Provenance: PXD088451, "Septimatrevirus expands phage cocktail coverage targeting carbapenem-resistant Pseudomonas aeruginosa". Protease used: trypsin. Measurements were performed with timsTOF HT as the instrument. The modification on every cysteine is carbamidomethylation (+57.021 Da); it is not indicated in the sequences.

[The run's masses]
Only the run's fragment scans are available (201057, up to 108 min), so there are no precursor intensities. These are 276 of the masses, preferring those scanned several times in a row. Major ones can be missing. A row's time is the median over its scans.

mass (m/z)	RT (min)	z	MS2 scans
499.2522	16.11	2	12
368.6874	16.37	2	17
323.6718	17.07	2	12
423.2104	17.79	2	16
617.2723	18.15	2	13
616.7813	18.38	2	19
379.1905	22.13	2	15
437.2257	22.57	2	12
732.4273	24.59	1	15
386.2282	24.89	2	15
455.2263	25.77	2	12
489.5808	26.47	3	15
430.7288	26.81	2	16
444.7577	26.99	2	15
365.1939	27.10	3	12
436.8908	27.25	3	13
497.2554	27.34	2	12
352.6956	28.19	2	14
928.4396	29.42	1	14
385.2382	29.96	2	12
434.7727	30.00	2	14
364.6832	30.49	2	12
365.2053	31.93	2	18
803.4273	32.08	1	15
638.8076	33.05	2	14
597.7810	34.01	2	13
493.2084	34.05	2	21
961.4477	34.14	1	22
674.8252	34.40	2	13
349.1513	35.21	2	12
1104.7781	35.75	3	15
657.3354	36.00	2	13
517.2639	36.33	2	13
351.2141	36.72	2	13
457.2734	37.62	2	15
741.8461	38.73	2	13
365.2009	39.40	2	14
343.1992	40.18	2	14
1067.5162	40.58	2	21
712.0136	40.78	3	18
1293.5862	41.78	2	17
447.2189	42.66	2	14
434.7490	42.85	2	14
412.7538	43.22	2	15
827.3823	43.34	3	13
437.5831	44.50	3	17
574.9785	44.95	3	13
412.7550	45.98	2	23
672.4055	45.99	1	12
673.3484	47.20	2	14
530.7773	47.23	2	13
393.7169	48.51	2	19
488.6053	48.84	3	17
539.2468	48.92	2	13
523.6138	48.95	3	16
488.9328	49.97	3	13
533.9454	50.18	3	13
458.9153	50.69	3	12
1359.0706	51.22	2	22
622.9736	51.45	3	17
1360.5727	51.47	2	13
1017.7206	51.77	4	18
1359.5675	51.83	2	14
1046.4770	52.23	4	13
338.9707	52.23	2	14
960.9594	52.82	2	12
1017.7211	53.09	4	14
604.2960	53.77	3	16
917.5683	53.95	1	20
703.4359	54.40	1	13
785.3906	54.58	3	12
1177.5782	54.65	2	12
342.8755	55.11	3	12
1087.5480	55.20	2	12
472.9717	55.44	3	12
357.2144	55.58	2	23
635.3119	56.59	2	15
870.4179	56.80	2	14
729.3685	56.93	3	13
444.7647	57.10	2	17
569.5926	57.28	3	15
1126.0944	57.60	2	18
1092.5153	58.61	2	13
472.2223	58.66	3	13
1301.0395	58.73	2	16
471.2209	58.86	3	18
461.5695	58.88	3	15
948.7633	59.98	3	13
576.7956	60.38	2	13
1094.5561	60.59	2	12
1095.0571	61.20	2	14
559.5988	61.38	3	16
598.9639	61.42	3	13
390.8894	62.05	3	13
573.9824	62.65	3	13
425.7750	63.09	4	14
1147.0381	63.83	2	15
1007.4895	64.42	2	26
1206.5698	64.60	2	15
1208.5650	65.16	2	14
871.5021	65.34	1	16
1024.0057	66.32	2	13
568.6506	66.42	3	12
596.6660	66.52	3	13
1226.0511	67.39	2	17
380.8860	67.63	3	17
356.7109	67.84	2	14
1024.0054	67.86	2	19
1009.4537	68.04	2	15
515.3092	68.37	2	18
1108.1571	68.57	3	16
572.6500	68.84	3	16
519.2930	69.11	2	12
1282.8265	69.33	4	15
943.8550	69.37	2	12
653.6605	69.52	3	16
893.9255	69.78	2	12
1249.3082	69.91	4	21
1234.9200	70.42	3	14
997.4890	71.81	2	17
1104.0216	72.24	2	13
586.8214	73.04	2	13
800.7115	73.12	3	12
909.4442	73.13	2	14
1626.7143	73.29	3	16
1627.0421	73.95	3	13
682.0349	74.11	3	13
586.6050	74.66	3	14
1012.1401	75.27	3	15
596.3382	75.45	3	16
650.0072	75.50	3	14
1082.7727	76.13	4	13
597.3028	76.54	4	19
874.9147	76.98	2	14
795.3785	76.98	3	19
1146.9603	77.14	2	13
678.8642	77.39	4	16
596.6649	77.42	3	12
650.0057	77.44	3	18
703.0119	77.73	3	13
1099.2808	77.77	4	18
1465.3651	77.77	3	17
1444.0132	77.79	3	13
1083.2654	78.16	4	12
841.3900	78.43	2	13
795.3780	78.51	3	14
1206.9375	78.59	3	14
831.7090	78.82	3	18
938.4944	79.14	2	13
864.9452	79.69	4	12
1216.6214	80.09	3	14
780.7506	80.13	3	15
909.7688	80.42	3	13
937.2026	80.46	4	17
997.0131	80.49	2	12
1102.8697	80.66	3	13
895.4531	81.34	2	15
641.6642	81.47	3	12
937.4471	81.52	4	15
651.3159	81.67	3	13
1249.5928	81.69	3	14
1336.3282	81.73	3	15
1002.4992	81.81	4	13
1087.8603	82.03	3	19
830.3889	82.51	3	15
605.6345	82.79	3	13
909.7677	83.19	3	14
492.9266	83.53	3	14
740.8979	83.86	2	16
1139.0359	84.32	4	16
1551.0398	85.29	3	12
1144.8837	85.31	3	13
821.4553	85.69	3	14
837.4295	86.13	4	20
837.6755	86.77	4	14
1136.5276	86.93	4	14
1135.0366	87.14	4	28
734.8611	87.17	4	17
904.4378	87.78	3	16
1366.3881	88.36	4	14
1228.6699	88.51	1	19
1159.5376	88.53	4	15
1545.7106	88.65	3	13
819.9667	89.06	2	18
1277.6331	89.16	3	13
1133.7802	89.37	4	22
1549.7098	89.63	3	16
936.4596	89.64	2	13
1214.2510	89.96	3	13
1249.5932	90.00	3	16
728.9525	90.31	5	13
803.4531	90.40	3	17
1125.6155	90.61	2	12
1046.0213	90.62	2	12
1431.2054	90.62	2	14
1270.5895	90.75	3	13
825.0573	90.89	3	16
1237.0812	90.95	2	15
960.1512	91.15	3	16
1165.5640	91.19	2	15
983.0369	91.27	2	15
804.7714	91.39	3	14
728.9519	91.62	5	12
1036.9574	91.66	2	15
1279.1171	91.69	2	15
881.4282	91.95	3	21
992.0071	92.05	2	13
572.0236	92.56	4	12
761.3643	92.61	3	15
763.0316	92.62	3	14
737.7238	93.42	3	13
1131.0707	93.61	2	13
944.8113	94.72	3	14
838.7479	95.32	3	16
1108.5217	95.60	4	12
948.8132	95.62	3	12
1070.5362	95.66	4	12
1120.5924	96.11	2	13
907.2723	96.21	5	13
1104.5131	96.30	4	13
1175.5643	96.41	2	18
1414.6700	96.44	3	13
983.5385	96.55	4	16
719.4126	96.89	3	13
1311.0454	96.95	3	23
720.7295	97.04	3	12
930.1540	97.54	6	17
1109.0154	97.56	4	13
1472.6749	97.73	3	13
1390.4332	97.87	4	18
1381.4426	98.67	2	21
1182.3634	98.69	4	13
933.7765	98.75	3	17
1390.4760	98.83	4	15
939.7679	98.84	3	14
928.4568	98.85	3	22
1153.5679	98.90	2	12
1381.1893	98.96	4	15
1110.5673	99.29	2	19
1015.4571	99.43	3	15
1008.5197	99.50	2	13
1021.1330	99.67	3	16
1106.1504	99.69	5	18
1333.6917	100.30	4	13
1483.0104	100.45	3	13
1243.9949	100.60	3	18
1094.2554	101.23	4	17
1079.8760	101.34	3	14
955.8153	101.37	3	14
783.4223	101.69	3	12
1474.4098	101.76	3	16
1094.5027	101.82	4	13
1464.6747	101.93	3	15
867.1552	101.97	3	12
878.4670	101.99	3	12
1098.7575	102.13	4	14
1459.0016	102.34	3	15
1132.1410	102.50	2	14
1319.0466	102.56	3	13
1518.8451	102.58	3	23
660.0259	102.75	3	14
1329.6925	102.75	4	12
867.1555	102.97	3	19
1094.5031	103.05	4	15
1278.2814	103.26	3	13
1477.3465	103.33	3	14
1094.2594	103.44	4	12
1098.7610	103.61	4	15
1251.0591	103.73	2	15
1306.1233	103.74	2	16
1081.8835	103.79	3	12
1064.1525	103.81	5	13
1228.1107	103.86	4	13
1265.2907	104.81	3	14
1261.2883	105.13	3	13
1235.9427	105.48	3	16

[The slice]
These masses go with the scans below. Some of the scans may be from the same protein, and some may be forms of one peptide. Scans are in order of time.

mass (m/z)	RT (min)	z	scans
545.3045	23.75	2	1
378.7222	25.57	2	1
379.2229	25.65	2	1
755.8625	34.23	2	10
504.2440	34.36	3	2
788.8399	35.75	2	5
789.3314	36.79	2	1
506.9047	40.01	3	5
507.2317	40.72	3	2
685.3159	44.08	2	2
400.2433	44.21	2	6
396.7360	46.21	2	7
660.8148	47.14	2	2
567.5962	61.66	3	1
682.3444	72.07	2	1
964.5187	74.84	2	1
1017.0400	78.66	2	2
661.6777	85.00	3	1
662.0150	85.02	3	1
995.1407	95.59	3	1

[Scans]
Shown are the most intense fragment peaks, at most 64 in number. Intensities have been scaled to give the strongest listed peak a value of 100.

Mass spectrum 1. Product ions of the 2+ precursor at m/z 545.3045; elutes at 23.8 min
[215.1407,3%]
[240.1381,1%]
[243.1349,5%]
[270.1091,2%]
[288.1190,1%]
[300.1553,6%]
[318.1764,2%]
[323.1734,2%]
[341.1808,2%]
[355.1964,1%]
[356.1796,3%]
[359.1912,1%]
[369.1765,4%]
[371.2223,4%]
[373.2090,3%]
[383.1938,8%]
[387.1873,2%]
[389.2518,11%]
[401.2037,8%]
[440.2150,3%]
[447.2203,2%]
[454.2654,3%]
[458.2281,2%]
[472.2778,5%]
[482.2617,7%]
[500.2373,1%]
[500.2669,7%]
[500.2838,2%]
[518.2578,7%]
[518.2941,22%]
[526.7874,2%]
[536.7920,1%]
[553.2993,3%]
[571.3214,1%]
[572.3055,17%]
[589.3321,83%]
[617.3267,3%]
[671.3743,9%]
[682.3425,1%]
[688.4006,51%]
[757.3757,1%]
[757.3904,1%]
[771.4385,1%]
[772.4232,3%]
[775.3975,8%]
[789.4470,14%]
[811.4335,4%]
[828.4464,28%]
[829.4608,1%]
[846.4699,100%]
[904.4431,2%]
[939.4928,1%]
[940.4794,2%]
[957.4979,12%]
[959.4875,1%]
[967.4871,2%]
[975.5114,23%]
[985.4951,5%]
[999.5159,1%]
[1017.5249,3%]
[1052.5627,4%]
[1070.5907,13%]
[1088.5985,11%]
Hits: {"LEKEEQGKK with an M+1 precursor": "very high"}
Peaks accounted for: 589.3321 y_5, 846.4699 y_7, 975.5114 y_8, 243.1349 b_2, 500.2669 b_4, 757.3757 b_6, 571.3214 y_5-18, 572.3055 y_5-17, 957.4979 y_8-18, 482.2617 b_4-18, 215.1407 a_2, 472.2778 a_4, 1088.5985 prec, 369.1765 internal-EKE-18, 387.1873 internal-EKE

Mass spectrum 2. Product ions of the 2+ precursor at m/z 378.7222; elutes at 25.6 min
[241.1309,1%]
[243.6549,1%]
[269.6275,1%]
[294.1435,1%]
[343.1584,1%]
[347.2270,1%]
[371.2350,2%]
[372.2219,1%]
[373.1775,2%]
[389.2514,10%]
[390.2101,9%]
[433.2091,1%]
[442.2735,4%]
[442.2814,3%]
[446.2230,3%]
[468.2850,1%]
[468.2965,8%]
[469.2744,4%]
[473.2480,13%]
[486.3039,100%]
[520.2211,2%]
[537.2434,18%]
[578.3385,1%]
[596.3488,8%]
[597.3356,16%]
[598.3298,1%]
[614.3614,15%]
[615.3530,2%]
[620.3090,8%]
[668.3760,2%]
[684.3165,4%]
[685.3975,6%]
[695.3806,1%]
Hits: {"AAQPTIR": "high"}
Peaks accounted for: 389.2514 y_3, 486.3039 y_4, 243.6549 y_4(2+), 614.3614 y_5, 685.3975 y_6, 372.2219 y_3-17, 468.2965 y_4-18, 469.2744 y_4-17, 596.3488 y_5-18, 597.3356 y_5-17, 668.3760 y_6-17

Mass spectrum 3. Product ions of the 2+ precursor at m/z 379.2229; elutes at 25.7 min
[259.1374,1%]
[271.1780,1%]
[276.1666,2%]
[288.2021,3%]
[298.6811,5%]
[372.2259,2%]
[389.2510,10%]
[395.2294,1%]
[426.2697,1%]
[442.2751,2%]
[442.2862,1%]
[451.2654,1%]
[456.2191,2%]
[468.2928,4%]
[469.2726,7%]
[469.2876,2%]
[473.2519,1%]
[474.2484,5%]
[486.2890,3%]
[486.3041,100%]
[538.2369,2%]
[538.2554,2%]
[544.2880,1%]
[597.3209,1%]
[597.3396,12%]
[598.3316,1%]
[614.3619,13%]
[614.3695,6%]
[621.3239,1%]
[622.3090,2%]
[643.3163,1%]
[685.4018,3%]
Hits: {"AAQPTIR with an M+1 precursor": "very high"}
Peaks accounted for: 288.2021 y_2, 389.2510 y_3, 486.3041 y_4, 614.3619 y_5, 685.4018 y_6, 271.1780 y_2-17, 372.2259 y_3-17, 468.2928 y_4-18, 469.2726 y_4-17, 597.3396 y_5-17, 298.6811 y_5-18(2+)

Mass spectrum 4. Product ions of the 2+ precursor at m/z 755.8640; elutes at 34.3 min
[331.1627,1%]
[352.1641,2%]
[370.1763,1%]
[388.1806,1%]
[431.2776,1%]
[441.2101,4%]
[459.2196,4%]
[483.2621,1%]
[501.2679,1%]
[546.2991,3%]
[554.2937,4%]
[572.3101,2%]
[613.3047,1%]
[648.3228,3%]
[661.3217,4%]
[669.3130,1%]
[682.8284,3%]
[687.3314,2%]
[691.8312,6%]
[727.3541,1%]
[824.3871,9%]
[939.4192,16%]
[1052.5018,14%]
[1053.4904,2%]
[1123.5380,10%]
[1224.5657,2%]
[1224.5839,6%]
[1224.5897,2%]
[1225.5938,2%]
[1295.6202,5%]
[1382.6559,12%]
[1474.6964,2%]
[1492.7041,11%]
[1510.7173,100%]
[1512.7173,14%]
Hits: {"GASATALDYDDQKR": "very high"}
Peaks accounted for: 431.2776 y_3, 546.2991 y_4, 661.3217 y_5, 824.3871 y_6, 939.4192 y_7, 1052.5018 y_8, 1123.5380 y_9, 1224.5839 y_10, 1295.6202 y_11, 648.3228 y_11(2+), 1382.6559 y_12, 691.8312 y_12(2+), 727.3541 y_13(2+), 388.1806 b_5, 459.2196 b_6, 572.3101 b_7, 687.3314 b_8, 682.8284 y_12-18(2+), 370.1763 b_5-18, 441.2101 b_6-18, 554.2937 b_7-18, 669.3130 b_8-18, 1510.7173 prec, 331.1627 internal-ASAT, 1225.5938 y_10 iso1

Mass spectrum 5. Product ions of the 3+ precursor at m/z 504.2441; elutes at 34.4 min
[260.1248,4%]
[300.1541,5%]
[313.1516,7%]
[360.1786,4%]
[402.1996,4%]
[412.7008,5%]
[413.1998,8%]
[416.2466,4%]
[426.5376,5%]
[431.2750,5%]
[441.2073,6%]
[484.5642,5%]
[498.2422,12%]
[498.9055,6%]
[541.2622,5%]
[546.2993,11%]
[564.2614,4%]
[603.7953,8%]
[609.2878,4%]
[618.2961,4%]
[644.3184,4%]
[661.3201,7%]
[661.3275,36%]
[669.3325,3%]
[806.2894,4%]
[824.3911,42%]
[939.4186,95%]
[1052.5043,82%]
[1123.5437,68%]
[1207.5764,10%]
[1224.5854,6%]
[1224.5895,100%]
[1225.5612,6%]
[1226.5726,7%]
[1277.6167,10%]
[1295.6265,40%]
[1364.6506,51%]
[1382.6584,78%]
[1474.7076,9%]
Same neutral mass as scan 4, in a different charge state and at about the same time. Recurring here: that scan's y_5, y_6, y_7, y_8, y_9, y_10, y_11 and y_12.
Hits: {"GASATALDYDDQKR": "very high"}
Peaks accounted for: 431.2750 y_3, 546.2993 y_4, 661.3275 y_5, 824.3911 y_6, 412.7008 y_6(2+), 939.4186 y_7, 1052.5043 y_8, 1123.5437 y_9, 1224.5854 y_10, 1295.6265 y_11, 1382.6584 y_12, 603.7953 y_10-18(2+), 1277.6167 y_11-18, 1364.6506 y_12-18, 441.2073 b_6-18, 498.2422 prec-18(3+), 260.1248 internal-SAT, 300.1541 internal-ALD

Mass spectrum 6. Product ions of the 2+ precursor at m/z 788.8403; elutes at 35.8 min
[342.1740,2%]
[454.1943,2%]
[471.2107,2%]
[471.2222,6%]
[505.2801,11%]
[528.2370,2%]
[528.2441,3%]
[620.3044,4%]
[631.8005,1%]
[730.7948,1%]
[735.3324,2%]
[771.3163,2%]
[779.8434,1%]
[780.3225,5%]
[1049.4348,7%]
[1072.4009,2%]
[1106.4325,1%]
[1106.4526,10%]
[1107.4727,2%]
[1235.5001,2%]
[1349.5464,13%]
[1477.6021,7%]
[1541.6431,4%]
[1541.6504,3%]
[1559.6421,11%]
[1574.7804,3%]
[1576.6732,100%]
Hits: {"VQNEGPGCDDPNFK": "very high"}
Peaks accounted for: 505.2801 y_4, 620.3044 y_5, 735.3324 y_6, 1049.4348 y_9, 1106.4526 y_10, 1235.5001 y_11, 1349.5464 y_12, 1477.6021 y_13, 342.1740 b_3, 471.2222 b_4, 528.2441 b_5, 1072.4009 b_10, 730.7948 y_13-17(2+), 454.1943 b_4-17, 779.8434 prec-18(2+), 780.3225 prec-17(2+), 1576.6732 prec

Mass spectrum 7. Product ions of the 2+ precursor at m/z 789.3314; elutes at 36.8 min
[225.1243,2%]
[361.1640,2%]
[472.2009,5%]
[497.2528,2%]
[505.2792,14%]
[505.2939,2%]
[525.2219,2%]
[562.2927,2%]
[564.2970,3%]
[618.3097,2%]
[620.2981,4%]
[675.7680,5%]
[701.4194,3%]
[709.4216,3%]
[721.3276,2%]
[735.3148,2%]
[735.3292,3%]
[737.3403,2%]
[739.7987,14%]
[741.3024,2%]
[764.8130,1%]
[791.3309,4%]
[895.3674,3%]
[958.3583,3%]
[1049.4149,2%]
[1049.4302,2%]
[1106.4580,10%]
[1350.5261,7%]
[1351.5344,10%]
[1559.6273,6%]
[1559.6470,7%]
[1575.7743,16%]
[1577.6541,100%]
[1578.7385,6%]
Against scan 6, this peptide measures about 0.98 Da heavier. Recurring here: scan 6's y_4, y_5, y_6, y_9 and y_10. Moved by the same mass: scan 6's b_4 to 472.2009, y_12 to 1350.5261.
Hits: {"VQN(deam)EGPGCDDPNFK": "high"}
Peaks accounted for: 505.2792 y_4, 620.2981 y_5, 735.3292 y_6, 895.3674 y_7, 1049.4302 y_9, 525.2219 y_9(2+), 1106.4580 y_10, 1350.5261 y_12, 675.7680 y_12(2+), 739.7987 y_13(2+), 472.2009 b_4, 958.3583 b_9, 1577.6541 prec, 1351.5344 y_12 iso1

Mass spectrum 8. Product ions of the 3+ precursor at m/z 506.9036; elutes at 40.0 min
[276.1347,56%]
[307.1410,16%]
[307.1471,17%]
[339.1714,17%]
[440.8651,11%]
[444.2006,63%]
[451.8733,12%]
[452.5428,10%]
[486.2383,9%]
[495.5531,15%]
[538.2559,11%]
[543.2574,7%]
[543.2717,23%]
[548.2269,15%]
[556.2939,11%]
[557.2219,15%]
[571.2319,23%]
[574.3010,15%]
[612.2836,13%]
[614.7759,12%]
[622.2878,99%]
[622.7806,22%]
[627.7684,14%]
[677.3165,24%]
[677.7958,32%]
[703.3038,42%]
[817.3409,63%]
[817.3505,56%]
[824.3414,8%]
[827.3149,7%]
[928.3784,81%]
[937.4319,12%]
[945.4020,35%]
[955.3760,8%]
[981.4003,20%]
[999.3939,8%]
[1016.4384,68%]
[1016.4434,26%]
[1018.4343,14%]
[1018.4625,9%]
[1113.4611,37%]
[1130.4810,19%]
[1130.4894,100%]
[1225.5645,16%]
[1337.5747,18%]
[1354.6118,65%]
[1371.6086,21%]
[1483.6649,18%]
Hits: {"FQINAQNCVHCK": "very high"}
Peaks accounted for: 307.1410 y_2, 444.2006 y_3, 543.2717 y_4, 703.3038 y_5, 817.3409 y_6, 945.4020 y_7, 1016.4384 y_8, 1130.4810 y_9, 622.2878 y_10(2+), 1371.6086 y_11, 276.1347 b_2, 574.3010 b_5, 928.3784 y_7-17, 999.3939 y_8-17, 1113.4611 y_9-17, 557.2219 y_9-17(2+), 1354.6118 y_11-17, 486.2383 b_4-17, 556.2939 b_5-18, 677.7958 b_11-18(2+)

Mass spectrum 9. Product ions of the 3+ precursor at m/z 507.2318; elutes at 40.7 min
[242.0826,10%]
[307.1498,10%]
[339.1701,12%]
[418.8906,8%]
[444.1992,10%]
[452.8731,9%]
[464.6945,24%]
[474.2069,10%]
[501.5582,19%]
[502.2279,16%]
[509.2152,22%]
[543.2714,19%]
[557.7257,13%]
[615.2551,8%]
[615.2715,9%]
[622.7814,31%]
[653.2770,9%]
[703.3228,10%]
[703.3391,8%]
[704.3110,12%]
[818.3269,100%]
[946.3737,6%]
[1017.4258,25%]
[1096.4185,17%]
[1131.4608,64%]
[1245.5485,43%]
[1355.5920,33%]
Compared with scan 8, this peptide measures about 0.98 Da heavier. Shared peaks include scan 8's y_3 and y_4. Shifted by that mass, divided by the ion's charge: scan 8's y_6 to 818.3269, y_7 to 946.3737, y_8 to 1017.4258, y_9 to 1131.4608, y_10(2+) to 622.7814.
Hits: {"FQINAQN(deam)CVHCK": "very high"}
Peaks accounted for: 444.1992 y_3, 543.2714 y_4, 818.3269 y_6, 946.3737 y_7, 1017.4258 y_8, 509.2152 y_8(2+), 1131.4608 y_9, 622.7814 y_10(2+), 557.7257 y_9-17(2+), 1355.5920 y_11-17, 501.5582 prec-17(3+)

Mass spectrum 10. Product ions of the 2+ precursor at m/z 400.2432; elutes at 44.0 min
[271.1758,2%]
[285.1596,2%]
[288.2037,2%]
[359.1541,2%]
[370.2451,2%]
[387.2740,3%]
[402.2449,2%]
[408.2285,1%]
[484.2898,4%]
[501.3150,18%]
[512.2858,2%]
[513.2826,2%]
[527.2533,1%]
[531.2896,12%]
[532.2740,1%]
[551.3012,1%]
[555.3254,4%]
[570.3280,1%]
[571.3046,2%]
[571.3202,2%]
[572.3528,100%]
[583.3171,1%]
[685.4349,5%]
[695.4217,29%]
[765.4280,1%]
Hits: {"NIANVIR": "very high"}
Peaks accounted for: 288.2037 y_2, 387.2740 y_3, 501.3150 y_4, 572.3528 y_5, 685.4349 y_6, 512.2858 b_5, 370.2451 y_3-17, 484.2898 y_4-17, 555.3254 y_5-17, 271.1758 a_3

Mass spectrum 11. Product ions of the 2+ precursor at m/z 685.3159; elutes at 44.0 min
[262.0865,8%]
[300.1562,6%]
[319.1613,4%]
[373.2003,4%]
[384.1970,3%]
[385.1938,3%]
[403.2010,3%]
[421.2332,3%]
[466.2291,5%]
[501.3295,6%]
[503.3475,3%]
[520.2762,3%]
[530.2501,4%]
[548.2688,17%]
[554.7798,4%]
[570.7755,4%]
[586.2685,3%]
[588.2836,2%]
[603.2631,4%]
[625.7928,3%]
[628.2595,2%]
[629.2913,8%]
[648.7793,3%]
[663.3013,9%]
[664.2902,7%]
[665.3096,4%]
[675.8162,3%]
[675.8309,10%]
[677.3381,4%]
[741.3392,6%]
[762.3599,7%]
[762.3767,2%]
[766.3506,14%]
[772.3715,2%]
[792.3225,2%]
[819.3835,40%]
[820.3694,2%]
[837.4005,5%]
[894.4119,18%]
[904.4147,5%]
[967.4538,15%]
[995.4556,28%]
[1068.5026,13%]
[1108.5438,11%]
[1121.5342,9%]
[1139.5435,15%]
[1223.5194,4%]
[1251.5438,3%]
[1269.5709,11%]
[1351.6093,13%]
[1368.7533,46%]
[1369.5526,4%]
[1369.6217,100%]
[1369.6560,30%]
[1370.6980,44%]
Hits: {"TCITGAHYFDGK": "very high"}
Peaks accounted for: 319.1613 y_3, 466.2291 y_4, 629.2913 y_5, 766.3506 y_6, 837.4005 y_7, 894.4119 y_8, 995.4556 y_9, 1108.5438 y_10, 554.7798 y_10(2+), 262.0865 b_2, 741.3392 b_7, 904.4147 b_8, 1223.5194 b_11, 819.3835 y_7-18, 820.3694 y_7-17, 1251.5438 y_11-17, 625.7928 y_11-18(2+), 586.2685 b_6-18, 603.2631 b_11-18(2+), 1369.6217 prec

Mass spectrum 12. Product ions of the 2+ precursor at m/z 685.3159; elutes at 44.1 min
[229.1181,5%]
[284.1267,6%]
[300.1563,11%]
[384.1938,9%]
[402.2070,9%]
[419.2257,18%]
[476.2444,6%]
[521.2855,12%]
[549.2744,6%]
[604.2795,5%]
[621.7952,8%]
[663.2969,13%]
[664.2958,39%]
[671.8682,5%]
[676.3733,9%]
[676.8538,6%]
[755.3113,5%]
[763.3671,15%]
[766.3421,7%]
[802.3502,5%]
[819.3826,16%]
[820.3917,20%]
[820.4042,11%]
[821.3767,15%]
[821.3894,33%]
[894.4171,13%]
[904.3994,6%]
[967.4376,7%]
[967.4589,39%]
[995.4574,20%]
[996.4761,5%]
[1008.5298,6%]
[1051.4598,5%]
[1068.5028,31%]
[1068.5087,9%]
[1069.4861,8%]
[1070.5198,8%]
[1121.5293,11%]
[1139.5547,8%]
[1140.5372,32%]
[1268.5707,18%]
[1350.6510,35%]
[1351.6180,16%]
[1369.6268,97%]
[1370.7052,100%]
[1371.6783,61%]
Same precursor as scan 11 and at about the same time. Recurring here: that scan's b_8, y_6, y_8 and y_9.
Hits: {"TCITGAHYFDGK": "high"}
Peaks accounted for: 766.3421 y_6, 894.4171 y_8, 995.4574 y_9, 1268.5707 y_11, 604.2795 b_6, 904.3994 b_8, 1051.4598 b_9, 819.3826 y_7-18, 1369.6268 prec

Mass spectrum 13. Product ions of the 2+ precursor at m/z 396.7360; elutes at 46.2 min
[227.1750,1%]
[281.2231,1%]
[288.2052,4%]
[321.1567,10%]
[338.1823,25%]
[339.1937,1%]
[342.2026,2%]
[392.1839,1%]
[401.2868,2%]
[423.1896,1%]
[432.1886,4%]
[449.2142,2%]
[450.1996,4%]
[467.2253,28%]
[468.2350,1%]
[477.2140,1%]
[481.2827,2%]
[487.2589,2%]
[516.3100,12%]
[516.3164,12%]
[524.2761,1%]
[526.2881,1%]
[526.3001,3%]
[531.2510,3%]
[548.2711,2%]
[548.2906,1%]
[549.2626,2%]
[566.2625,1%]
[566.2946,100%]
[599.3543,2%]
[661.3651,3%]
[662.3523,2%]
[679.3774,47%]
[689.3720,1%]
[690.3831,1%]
Hits: none found

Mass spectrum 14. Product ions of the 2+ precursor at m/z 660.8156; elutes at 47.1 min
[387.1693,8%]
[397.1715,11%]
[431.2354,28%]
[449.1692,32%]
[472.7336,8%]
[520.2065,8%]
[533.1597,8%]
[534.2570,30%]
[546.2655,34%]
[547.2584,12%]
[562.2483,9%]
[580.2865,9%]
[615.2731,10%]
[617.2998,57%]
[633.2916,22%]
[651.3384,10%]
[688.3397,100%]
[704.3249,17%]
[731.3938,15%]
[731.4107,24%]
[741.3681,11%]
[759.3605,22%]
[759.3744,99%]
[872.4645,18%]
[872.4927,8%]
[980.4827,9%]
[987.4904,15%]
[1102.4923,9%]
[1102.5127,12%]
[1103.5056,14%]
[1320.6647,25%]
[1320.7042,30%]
Hits: {"AFDDLAAADQQR": "very high"}
Peaks accounted for: 431.2354 y_3, 546.2655 y_4, 617.2998 y_5, 688.3397 y_6, 759.3744 y_7, 872.4645 y_8, 987.4904 y_9, 1102.5127 y_10, 449.1692 b_4, 562.2483 b_5, 633.2916 b_6, 704.3249 b_7, 741.3681 y_7-18, 615.2731 b_6-18, 534.2570 a_5

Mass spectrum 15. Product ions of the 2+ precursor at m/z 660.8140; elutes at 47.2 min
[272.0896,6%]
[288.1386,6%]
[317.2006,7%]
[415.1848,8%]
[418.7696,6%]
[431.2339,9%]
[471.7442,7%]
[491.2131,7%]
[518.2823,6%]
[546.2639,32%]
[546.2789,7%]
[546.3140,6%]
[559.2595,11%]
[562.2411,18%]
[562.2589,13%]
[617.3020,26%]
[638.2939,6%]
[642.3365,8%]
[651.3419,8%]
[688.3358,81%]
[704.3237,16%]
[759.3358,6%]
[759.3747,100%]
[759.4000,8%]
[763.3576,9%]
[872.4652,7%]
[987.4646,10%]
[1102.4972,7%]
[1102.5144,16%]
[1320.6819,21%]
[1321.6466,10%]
Same precursor as scan 14 and at about the same time. The peaks in common include scan 14's b_7, y_3, y_4, y_5, y_6, y_7, y_8 and y_10.
Hits: {"AFDDLAAADQQR": "very high"}
Peaks accounted for: 431.2339 y_3, 546.2639 y_4, 617.3020 y_5, 688.3358 y_6, 759.3747 y_7, 872.4652 y_8, 1102.5144 y_10, 562.2589 b_5, 704.3237 b_7, 415.1848 internal-DDLA, 491.2131 internal-FDDL

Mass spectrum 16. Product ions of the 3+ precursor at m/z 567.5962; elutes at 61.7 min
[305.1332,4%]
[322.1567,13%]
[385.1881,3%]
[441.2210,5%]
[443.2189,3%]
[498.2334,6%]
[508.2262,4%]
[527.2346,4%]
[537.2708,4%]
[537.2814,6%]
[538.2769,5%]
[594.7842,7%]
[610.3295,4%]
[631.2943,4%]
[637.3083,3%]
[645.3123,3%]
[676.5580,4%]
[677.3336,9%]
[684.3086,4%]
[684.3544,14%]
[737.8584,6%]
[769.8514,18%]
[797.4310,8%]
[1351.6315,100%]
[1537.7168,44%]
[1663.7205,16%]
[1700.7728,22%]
Hits: {"YWYDFELKDEHR": "very high"}
Peaks accounted for: 441.2210 y_3, 684.3544 y_5, 797.4310 y_6, 537.2708 y_8(2+), 594.7842 y_9(2+), 1351.6315 y_10, 1537.7168 y_11, 322.1567 a_2, 1700.7728 prec

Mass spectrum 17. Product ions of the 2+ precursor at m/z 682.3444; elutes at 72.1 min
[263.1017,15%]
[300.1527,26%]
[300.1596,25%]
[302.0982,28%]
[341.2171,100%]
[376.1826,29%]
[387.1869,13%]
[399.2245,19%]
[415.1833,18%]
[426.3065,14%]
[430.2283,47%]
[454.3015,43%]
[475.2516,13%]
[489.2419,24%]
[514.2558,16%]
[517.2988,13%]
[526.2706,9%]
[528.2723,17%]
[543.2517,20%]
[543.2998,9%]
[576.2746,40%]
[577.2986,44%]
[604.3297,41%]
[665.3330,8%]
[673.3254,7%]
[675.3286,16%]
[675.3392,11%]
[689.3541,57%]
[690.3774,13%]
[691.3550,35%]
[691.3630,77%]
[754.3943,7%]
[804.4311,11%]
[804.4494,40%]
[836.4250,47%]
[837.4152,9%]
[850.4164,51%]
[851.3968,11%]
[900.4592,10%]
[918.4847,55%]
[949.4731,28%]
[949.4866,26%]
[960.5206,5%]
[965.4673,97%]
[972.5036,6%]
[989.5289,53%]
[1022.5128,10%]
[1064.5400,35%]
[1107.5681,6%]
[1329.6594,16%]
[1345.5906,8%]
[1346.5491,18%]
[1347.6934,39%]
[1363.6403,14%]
Hits: {"DLAVEFLSGEQR": "high"}
Peaks accounted for: 489.2419 y_4, 576.2746 y_5, 689.3541 y_6, 836.4250 y_7, 965.4673 y_8, 1064.5400 y_9, 300.1527 b_3, 399.2245 b_4, 528.2723 b_5, 675.3392 b_6, 387.1869 internal-LSGE

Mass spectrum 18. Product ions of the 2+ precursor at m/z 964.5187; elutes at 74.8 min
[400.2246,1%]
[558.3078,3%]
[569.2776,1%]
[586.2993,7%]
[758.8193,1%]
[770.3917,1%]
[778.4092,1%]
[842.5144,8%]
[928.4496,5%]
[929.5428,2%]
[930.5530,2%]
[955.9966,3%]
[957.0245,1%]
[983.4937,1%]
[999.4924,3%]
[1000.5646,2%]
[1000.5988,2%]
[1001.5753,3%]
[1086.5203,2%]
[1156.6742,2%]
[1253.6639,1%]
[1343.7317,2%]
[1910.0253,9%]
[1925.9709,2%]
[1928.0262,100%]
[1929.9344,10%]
Hits: {"LGTQWGEGVASPVTSVALR": "high"}
Peaks accounted for: 842.5144 y_8, 929.5428 y_9, 1000.5646 y_10, 1156.6742 y_12, 400.2246 b_4, 586.2993 b_5, 928.4496 b_9, 999.4924 b_10, 1086.5203 b_11, 569.2776 b_5-17, 558.3078 a_5, 955.9966 prec-17(2+), 1928.0262 prec, 930.5530 y_9 iso1

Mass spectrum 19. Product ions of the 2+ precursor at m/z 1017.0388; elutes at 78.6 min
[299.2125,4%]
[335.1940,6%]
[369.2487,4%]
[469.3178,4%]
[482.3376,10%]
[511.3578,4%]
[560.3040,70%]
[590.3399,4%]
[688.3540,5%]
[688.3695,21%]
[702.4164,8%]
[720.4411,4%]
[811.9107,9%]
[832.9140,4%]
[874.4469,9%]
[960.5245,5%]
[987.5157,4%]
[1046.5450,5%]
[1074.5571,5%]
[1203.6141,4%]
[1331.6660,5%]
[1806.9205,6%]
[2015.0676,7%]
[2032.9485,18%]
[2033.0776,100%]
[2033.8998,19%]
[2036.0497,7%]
Hits: {"LLAAIGYQESLWQPGATSK": "very high"}
Peaks accounted for: 335.1940 y_3, 560.3040 y_6, 688.3695 y_7, 874.4469 y_8, 987.5157 y_9, 1074.5571 y_10, 1203.6141 y_11, 1331.6660 y_12, 832.9140 y_15(2+), 1806.9205 y_17, 369.2487 b_4, 482.3376 b_5, 702.4164 b_7, 1046.5450 b_10, 2033.0776 prec

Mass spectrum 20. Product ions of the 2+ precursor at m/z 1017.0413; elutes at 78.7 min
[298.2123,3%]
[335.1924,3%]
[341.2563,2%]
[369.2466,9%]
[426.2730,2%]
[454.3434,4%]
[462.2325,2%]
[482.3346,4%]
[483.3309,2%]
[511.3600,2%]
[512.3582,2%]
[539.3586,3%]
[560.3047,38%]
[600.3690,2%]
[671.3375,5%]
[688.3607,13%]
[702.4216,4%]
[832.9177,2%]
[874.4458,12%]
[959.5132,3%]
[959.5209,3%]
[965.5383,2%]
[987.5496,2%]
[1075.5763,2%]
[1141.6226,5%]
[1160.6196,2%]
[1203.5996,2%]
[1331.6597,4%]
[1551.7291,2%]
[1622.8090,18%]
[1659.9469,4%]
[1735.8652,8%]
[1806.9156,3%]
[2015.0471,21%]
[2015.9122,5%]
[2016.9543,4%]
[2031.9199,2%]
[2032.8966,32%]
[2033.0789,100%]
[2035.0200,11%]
Same precursor as scan 19 and at about the same time. The peaks in common include that scan's y_3, y_6, y_7, y_8, y_11, y_12, y_15(2+) and y_17.
Hits: {"LLAAIGYQESLWQPGATSK": "very high"}
Peaks accounted for: 335.1924 y_3, 560.3047 y_6, 688.3607 y_7, 874.4458 y_8, 1203.5996 y_11, 1331.6597 y_12, 832.9177 y_15(2+), 1735.8652 y_16, 1806.9156 y_17, 298.2123 b_3, 369.2466 b_4, 482.3346 b_5, 539.3586 b_6, 702.4216 b_7, 959.5209 b_9, 671.3375 y_7-17, 1141.6226 b_11-18, 341.2563 a_4, 511.3600 a_6, 2033.0789 prec, 462.2325 internal-IGYQ

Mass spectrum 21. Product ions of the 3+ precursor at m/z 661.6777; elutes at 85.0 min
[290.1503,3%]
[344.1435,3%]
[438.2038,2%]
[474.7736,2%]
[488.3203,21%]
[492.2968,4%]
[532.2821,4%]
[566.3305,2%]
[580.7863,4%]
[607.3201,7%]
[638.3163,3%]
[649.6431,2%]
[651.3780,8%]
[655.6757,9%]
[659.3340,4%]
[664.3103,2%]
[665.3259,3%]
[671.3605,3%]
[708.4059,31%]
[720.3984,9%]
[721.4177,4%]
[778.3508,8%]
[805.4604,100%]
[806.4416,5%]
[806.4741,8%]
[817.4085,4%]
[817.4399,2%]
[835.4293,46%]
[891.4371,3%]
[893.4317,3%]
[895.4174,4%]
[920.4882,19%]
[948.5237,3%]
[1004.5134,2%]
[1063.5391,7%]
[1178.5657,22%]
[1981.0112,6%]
Hits: {"GLAHLDLDLDDPGYSLLR": "very high"}
Peaks accounted for: 488.3203 y_4, 651.3780 y_5, 708.4059 y_6, 805.4604 y_7, 920.4882 y_8, 492.2968 b_5, 607.3201 b_6, 720.3984 b_7, 835.4293 b_8, 948.5237 b_9, 1063.5391 b_10, 532.2821 b_10(2+), 1178.5657 b_11, 638.3163 b_12(2+), 817.4085 b_8-18, 580.7863 b_11-18(2+), 655.6757 prec-18(3+), 344.1435 internal-DLD

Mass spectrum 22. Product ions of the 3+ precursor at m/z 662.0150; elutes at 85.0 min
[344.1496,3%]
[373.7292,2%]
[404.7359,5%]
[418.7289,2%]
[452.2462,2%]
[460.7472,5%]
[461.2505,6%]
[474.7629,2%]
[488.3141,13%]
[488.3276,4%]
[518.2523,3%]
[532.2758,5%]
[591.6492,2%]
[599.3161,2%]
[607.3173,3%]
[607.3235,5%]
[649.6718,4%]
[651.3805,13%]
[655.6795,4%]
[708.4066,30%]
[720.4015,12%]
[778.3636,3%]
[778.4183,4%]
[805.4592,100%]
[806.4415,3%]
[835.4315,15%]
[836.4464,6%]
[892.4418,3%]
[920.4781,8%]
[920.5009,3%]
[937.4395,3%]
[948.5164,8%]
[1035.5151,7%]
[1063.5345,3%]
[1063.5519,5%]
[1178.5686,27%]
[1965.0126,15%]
Hits: {"GLAHLDLDLDDPGYSLLR with an M+1 precursor": "very high"}
Peaks accounted for: 488.3141 y_4, 651.3805 y_5, 708.4066 y_6, 805.4592 y_7, 920.4781 y_8, 460.7472 y_8(2+), 1035.5151 y_9, 518.2523 y_9(2+), 607.3173 b_6, 720.4015 b_7, 835.4315 b_8, 948.5164 b_9, 474.7629 b_9(2+), 1063.5345 b_10, 532.2758 b_10(2+), 1178.5686 b_11, 655.6795 prec-18(3+), 461.2505 y_8(2+) iso1

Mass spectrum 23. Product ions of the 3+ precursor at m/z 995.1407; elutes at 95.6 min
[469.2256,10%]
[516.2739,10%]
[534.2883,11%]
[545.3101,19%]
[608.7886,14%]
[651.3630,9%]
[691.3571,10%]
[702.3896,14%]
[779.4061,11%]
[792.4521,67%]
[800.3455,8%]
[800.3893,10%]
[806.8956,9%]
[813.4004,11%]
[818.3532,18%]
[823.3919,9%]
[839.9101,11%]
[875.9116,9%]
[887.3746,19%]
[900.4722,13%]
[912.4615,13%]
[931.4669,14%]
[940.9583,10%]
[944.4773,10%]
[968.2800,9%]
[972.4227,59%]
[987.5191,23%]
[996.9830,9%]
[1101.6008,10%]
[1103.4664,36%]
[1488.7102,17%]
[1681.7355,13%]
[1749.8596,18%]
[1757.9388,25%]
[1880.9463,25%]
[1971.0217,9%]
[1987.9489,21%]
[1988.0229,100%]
Hits: {"LEEPPLISGQSSEELSAIMN(deam)GSLMYMR": "low", "LEEPPLISGQSSEELSAIMNGSLMYMR(cit)": "very low"}
Localization is not certain.
Peaks accounted for (best match): 800.3893 y_6, 972.4227 y_8, 1103.4664 y_9, 608.7886 y_10(2+), 469.2256 b_4, 792.4521 b_7, 1880.9463 b_18, 1749.8596 b_17-18

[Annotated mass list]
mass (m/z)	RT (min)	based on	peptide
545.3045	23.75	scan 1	LEKEEQGKK with an M+1 precursor
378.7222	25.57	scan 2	AAQPTIR
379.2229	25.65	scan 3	AAQPTIR with an M+1 precursor
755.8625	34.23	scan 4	GASATALDYDDQKR
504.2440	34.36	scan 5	GASATALDYDDQKR
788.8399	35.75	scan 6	VQNEGPGCDDPNFK
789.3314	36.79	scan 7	VQN(deam)EGPGCDDPNFK
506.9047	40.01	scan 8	FQINAQNCVHCK
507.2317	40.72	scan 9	FQINAQN(deam)CVHCK
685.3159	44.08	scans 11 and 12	TCITGAHYFDGK
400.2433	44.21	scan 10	NIANVIR
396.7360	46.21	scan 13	unassigned
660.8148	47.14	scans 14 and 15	AFDDLAAADQQR
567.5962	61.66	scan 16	YWYDFELKDEHR
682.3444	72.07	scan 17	DLAVEFLSGEQR
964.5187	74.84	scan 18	LGTQWGEGVASPVTSVALR
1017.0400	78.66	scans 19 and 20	LLAAIGYQESLWQPGATSK
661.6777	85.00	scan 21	GLAHLDLDLDDPGYSLLR
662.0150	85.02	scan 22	GLAHLDLDLDDPGYSLLR with an M+1 precursor
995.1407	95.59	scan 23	LEEPPLISGQSSEELSAIMN(deam)GSLMYMR (only a guess)